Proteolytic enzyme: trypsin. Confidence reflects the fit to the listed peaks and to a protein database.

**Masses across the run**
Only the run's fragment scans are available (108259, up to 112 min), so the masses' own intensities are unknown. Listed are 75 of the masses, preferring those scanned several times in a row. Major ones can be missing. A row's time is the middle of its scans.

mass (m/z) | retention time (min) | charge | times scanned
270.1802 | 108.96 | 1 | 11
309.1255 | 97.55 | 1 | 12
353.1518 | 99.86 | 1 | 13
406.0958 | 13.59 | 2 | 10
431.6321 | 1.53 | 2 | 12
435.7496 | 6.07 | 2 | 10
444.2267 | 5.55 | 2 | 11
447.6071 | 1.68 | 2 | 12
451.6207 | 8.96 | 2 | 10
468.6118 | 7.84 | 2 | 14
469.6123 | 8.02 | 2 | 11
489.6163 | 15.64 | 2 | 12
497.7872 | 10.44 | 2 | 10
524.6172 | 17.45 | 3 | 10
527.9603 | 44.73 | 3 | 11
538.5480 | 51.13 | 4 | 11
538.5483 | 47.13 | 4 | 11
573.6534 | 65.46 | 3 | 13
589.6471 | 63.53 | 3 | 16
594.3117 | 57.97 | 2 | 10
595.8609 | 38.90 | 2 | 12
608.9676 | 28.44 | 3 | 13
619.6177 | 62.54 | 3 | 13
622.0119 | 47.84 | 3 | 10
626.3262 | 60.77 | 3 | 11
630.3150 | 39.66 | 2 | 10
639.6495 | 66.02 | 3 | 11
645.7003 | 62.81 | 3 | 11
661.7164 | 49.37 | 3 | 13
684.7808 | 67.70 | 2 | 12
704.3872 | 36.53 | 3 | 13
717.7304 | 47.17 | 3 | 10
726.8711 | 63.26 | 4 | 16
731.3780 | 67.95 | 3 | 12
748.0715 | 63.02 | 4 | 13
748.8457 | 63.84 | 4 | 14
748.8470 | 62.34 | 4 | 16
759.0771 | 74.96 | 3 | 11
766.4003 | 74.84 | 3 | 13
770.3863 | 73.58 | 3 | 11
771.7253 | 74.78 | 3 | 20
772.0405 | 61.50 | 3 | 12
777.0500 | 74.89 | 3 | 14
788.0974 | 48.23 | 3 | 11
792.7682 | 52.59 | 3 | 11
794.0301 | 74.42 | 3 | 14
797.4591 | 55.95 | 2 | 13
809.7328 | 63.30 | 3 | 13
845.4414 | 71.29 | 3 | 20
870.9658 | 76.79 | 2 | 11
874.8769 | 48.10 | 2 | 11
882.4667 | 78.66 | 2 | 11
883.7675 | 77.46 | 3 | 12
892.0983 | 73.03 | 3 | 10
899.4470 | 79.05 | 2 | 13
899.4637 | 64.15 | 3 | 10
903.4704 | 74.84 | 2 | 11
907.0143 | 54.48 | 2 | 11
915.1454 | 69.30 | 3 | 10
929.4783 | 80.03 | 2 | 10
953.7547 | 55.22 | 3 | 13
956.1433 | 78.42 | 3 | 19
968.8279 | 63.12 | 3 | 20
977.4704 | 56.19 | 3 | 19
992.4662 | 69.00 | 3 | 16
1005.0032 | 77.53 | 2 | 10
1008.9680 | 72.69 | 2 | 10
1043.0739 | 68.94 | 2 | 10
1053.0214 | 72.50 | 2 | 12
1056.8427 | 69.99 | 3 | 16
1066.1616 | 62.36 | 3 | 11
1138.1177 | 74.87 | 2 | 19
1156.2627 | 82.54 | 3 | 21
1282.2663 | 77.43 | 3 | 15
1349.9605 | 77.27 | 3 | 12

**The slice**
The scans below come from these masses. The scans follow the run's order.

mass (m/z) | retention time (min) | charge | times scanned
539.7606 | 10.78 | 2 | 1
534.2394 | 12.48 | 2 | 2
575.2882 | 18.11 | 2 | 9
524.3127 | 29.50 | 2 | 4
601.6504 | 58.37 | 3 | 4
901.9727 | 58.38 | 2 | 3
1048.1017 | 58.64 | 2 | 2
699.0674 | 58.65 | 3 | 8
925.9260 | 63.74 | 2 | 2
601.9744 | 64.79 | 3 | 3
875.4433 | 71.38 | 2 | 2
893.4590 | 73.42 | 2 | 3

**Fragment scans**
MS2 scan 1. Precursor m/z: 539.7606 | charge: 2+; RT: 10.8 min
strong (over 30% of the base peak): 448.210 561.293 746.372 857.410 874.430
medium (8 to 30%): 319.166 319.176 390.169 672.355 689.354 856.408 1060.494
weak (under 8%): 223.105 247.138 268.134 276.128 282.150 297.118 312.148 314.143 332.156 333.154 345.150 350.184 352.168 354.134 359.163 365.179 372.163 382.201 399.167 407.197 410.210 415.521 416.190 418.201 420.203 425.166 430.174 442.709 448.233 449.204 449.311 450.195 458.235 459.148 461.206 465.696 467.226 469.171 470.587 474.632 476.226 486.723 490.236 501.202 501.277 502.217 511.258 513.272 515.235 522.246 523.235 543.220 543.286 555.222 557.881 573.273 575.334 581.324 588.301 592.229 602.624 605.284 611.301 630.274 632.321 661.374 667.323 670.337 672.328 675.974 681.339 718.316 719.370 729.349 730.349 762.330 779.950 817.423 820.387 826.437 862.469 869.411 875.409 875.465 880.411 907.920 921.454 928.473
Fragment assignments:
319.176 → y3 +SGR
448.210 → y4 +E
561.293 → y5 +I
689.354 → y6 +Q
746.372 → y7 +G
874.430 → y8 +Q
511.258 → y9++ +F
333.154 → b3 +GFQ
390.169 → b4 +G
543.286 → y5-H2O
672.328 → y6-NH3
729.349 → y7-NH3
365.179 → y7-NH3++
856.408 → y8-H2O
857.410 → y8-NH3
372.163 → b4-H2O
501.202 → b5-NH3
314.143 → int(QGQ)
Candidate: GFQGQIESGR, confident, 99%

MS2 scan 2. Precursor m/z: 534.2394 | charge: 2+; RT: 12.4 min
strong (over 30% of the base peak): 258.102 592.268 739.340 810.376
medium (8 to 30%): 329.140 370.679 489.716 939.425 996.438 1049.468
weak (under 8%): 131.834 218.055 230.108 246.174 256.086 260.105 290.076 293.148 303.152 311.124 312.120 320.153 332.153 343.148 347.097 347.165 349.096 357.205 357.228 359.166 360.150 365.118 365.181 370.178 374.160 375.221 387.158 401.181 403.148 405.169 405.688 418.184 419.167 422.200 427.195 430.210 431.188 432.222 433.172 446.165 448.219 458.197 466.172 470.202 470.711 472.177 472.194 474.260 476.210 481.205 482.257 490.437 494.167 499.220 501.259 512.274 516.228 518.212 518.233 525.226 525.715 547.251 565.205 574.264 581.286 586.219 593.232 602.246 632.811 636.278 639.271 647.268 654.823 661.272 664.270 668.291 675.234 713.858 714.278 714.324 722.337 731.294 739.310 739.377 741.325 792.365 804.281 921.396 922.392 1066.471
Fragment assignments: nothing assigned
Candidate: unidentified

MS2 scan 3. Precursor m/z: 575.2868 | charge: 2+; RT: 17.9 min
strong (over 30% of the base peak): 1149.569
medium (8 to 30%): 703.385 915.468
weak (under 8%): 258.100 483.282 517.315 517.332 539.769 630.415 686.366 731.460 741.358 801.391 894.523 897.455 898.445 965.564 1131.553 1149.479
Fragment assignments:
517.315 → y4
915.468 → y7 +PDW
539.769 → y8++ +Y
686.366 → y5-NH3
801.391 → y6-NH3
897.455 → y7-H2O
898.445 → y7-NH3
Candidate: AYPDWSVRR, fairly confident, 90%

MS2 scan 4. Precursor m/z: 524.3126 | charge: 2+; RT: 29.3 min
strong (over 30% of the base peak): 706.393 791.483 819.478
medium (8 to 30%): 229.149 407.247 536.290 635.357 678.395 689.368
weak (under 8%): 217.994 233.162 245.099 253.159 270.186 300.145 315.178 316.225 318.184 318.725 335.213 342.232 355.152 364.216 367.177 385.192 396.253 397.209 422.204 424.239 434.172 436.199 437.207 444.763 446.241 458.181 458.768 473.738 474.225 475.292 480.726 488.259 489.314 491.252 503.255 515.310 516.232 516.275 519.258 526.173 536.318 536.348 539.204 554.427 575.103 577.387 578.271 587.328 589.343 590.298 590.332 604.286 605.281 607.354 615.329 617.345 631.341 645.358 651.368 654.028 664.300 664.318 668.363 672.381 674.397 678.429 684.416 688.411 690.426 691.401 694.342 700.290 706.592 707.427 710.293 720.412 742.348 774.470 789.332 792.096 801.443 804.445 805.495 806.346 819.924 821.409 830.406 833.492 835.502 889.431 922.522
Fragment assignments:
229.149 → y2 +PI
342.232 → y3 +I
270.186 → b2 +IR
407.247 → b3 +H
536.290 → b4 +E
635.357 → b5 +V
318.184 → b5++
706.393 → b6 +A
819.478 → b7 +I
458.768 → b8++ +P
519.258 → b4-NH3
617.345 → b5-H2O
689.368 → b6-NH3
678.395 → a6
791.483 → a7
515.310 → precursor-H2O++
437.207 → int(HEVA)
Candidate: IRHEVAIPI, confident, 99%

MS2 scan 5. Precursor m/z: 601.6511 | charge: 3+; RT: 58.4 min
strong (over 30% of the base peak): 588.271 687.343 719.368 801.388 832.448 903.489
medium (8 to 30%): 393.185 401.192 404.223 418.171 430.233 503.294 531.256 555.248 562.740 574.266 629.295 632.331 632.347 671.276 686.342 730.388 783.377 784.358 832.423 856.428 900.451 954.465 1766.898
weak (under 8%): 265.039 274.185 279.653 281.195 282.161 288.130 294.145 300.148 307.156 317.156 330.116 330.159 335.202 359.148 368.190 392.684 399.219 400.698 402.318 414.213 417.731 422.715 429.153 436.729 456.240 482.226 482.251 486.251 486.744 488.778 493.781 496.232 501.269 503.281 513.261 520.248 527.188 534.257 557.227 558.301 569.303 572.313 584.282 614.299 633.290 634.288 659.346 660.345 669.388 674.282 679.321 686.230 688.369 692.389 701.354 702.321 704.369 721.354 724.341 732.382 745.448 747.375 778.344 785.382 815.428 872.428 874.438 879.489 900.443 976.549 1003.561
Fragment assignments:
404.223 → y3 +WAK
503.294 → y4 +V
632.347 → y5 +E
719.368 → y6 +S
832.448 → y7 +L
903.489 → y8 +A
418.171 → b3 +C[+57.0215]KE
531.256 → b4 +L
588.271 → b5 +G
687.343 → b6 +V
801.388 → b7 +N
401.192 → b7++
900.451 → b8 +V
486.251 → b9++ +A
701.354 → y6-H2O
815.428 → y7-NH3
783.377 → b7-H2O
784.358 → b7-NH3
392.684 → b7-NH3++
954.465 → b9-NH3
659.346 → a6
399.219 → int(ELGV)
Candidate: C[+57.0215]KELGVNVALSEVWAK, confident, 99%

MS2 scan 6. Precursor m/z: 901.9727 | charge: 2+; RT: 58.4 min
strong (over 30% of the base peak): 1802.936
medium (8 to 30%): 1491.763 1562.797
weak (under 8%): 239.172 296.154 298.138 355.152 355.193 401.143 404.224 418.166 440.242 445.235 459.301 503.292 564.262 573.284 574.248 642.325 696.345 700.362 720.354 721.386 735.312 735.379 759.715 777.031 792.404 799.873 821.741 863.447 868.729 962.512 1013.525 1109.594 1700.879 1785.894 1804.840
Fragment assignments:
404.224 → y3 +WAK
503.292 → y4 +V
700.362 → b13++
401.143 → b3-NH3
642.325 → b12-NH3++
1802.936 → precursor
Candidate: C[+57.0215]KELGVNVALSEVWAK, tentative, 60%

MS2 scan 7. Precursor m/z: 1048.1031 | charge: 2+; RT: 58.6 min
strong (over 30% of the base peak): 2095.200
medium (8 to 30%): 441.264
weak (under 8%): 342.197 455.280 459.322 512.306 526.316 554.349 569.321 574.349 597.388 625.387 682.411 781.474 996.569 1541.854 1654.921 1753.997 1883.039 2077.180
Fragment assignments:
459.322 → y4
574.349 → y5 +D
1541.854 → y15
1654.921 → y16 +I
1753.997 → y17 +V
1883.039 → y18 +E
342.197 → b3 +LVE
441.264 → b4 +V
554.349 → b5 +I
625.387 → b6 +A
682.411 → b7 +G
781.474 → b8 +V
996.569 → b10 +NT
597.388 → a6
Candidate: LVEVIAGVNTPVETVDAIKK, confident, 99%

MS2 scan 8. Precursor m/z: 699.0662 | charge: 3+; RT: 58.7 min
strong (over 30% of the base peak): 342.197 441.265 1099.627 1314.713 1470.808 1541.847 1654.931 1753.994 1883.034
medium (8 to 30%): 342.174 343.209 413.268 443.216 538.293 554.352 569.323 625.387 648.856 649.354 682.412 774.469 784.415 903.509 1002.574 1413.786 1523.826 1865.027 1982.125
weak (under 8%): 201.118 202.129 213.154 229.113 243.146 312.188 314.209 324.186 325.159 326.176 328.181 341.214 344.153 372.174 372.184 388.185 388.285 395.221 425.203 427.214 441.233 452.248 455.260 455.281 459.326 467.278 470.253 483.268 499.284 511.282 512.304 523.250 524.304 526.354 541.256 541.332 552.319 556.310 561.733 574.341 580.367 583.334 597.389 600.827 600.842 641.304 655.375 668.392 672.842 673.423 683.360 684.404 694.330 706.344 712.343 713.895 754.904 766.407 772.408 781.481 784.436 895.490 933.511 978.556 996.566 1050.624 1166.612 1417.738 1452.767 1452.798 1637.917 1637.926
The same neutral mass as scan 7, at another charge and at about the same time. The peaks in common include that scan's b7, b8, b10, y4, y15, y16, y17 and y18.
Fragment assignments:
388.285 → y3 +IKK
459.326 → y4 +A
673.423 → y6 +VD
774.469 → y7 +T
903.509 → y8 +E
1002.574 → y9 +V
1099.627 → y10 +P
600.842 → y11++ +T
1314.713 → y12 +N
1413.786 → y13 +V
1470.808 → y14 +G
1541.847 → y15 +A
1654.931 → y16 +I
1753.994 → y17 +V
1883.034 → y18 +E
1982.125 → y19 +V
342.197 → b3 +LVE
441.265 → b4 +V
554.352 → b5 +I
625.387 → b6 +A
682.412 → b7 +G
781.481 → b8 +V
996.566 → b10 +NT
648.856 → y12-H2O++
649.354 → y12-NH3++
1452.798 → y14-H2O
1523.826 → y15-H2O
1637.917 → y16-NH3
1865.027 → y18-H2O
933.511 → y18-NH3++
324.186 → b3-H2O
978.556 → b10-H2O
314.209 → a3
526.354 → a5
597.389 → a6
341.214 → int(VIAG)
342.174 → int(AGVN)
372.184 → int(GVNT)
427.214 → int(TPVE)
Candidate: LVEVIAGVNTPVETVDAIKK, confident, 99%

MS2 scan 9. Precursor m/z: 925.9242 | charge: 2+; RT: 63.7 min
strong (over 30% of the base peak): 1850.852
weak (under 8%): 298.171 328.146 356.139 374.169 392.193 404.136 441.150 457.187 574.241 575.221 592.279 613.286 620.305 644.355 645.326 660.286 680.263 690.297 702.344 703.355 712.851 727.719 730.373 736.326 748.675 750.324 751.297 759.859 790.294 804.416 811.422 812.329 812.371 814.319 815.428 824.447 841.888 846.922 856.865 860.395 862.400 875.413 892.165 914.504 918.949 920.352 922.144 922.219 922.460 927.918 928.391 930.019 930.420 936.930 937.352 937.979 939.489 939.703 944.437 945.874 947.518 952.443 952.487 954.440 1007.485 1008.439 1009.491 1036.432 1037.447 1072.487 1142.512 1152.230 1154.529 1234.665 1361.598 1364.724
Fragment assignments:
645.326 → y5
702.344 → y6 +G
815.428 → y7 +I
914.504 → y8 +V
875.413 → y15++
328.146 → b3 +TPE
457.187 → b4 +E
751.297 → b6 +YM
937.352 → b8 +GE
1036.432 → b9 +V
790.294 → b7-H2O
1850.852 → precursor
Candidate: TPEEYMGEVIGDLNQR, fairly confident, 90%

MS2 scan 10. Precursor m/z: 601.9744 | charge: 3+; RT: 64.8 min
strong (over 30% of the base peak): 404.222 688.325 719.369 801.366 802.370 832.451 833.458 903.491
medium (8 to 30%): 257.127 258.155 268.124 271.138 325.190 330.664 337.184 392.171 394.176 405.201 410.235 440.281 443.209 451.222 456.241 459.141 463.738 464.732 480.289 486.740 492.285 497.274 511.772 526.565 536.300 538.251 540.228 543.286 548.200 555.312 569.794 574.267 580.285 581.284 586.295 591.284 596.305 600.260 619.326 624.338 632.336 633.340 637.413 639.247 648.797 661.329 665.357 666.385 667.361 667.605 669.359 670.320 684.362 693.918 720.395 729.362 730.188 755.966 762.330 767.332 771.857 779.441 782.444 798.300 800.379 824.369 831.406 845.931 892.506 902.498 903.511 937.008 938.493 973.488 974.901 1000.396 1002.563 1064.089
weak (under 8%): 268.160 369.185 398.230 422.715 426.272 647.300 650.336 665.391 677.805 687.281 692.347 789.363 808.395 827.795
Fragment assignments: nothing assigned
Candidate: unknown

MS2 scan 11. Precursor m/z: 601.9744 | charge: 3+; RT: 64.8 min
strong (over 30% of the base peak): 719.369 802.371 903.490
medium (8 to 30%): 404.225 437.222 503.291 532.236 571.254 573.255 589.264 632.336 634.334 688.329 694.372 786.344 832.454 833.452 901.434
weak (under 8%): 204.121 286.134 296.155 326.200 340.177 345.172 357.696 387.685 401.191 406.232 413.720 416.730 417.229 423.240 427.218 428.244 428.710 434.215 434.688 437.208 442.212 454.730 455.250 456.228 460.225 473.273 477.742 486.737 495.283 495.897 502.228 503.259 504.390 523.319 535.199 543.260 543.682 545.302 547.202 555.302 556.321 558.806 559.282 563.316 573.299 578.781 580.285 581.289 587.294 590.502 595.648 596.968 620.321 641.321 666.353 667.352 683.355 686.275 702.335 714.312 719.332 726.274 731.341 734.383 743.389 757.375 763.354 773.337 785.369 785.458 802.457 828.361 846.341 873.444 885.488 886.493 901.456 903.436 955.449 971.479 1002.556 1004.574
Fragment assignments: nothing assigned
Candidate: not identified

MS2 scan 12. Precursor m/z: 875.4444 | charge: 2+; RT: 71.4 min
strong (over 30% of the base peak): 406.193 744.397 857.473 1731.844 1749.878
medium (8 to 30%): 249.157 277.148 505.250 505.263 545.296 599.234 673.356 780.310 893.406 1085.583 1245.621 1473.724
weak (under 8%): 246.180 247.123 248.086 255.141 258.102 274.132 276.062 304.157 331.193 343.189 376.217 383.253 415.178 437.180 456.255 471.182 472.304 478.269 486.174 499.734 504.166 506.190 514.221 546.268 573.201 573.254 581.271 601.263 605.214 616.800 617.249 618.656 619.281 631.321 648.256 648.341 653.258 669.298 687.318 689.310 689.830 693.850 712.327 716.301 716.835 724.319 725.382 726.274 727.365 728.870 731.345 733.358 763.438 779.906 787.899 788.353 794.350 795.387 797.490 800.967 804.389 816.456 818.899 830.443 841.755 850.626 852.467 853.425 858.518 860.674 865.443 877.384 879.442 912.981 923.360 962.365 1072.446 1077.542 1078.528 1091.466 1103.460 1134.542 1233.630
Fragment assignments:
304.157 → y2 +ER
545.296 → y4 +QL
673.356 → y5 +Q
744.397 → y6 +A
857.473 → y7 +L
1085.583 → y9 +DI
1245.621 → y10 +C[+57.0215]
1473.724 → y12 +EV
818.899 → y13++ +Y
277.148 → b2 +LY
406.193 → b3 +E
505.263 → b4 +V
780.310 → b6 +C[+57.0215]D
893.406 → b7 +I
1077.542 → b9 +LA
727.365 → y6-NH3
728.870 → y12-NH3++
249.157 → a2
1749.878 → precursor
Candidate: LYEVC[+57.0215]DILAQQLER, confident, 99%

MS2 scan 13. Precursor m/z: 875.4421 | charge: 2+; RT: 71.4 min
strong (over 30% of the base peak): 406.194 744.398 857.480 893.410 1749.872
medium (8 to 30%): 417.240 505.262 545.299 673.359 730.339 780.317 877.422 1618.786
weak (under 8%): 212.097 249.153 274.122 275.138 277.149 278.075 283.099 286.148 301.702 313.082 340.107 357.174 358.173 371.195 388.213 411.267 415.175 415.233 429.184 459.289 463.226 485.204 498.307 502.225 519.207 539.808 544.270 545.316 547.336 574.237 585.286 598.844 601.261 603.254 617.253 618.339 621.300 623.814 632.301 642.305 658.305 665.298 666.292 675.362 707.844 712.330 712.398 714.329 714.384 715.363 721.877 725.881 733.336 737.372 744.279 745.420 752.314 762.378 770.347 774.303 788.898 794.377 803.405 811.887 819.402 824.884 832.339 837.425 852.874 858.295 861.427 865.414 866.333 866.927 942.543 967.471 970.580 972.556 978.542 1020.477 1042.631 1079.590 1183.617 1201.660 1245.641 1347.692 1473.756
The same precursor as scan 12 and at about the same time. The peaks in common include that scan's b6, b7, y4, y5, y6, y7, y10 and y12.
Fragment assignments:
417.240 → y3 +LER
545.299 → y4 +Q
673.359 → y5 +Q
744.398 → y6 +A
857.480 → y7 +L
970.580 → y8 +I
1245.641 → y10 +C[+57.0215]D
1473.756 → y12 +EV
737.372 → y12++
406.194 → b3 +LYE
505.262 → b4 +V
665.298 → b5 +C[+57.0215]
780.317 → b6 +D
893.410 → b7 +I
286.148 → y2-H2O
1618.786 → y13-H2O
865.414 → a7
866.927 → precursor-NH3++
1749.872 → precursor
Candidate: LYEVC[+57.0215]DILAQQLER, confident, 99%

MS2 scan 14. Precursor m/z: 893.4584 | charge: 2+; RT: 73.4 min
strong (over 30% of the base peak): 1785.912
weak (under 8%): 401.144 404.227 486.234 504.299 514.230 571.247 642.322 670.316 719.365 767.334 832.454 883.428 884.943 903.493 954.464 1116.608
Compared with scan 5, this peptide measures about 17.03 Da lighter. Shared peaks include that scan's y3, y6, y7 and y8. Shifted by that mass: scan 5's b3 to 401.144, b4 to 514.230, b5 to 571.247, b6 to 670.316, b8 to 883.428.
Fragment assignments:
404.227 → y3 +WAK
719.365 → y6 +SEV
832.454 → y7 +L
903.493 → y8 +A
1116.608 → y10 +NV
401.144 → b3 +C[+39.9949]KE
514.230 → b4 +L
571.247 → b5 +G
670.316 → b6 +V
883.428 → b8 +NV
954.464 → b9 +A
642.322 → b12++ +LSE
767.334 → b7-NH3
486.234 → a4
884.943 → precursor-NH3++
1785.912 → precursor
Candidate: C[+39.9949]KELGVNVALSEVWAK, leaning, 70%

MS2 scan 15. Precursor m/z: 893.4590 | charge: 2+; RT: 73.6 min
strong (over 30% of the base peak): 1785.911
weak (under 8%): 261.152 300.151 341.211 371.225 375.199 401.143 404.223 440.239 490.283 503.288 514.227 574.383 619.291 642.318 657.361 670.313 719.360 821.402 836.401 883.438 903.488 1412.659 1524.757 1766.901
Fragment assignments:
404.223 → y3 +WAK
503.288 → y4 +V
719.360 → y6 +SE
903.488 → y8 +AL
401.143 → b3 +C[+39.9949]KE
514.227 → b4 +L
670.313 → b6 +GV
883.438 → b8 +NV
642.318 → b12++
Candidate: C[+39.9949]KELGVNVALSEVWAK, tentative, 40%

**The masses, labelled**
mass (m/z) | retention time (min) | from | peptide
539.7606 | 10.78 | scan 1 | GFQGQIESGR
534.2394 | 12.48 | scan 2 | unassigned
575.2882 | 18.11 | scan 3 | AYPDWSVRR
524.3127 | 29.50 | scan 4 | IRHEVAIPI
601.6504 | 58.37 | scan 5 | C[+57.0215]KELGVNVALSEVWAK
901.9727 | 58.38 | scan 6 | C[+57.0215]KELGVNVALSEVWAK (uncertain)
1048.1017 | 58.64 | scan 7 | LVEVIAGVNTPVETVDAIKK
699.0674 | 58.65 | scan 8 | LVEVIAGVNTPVETVDAIKK
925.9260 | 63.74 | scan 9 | TPEEYMGEVIGDLNQR
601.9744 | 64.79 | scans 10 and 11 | unassigned
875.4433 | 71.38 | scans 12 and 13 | LYEVC[+57.0215]DILAQQLER
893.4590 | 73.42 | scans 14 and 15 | C[+39.9949]KELGVNVALSEVWAK (uncertain)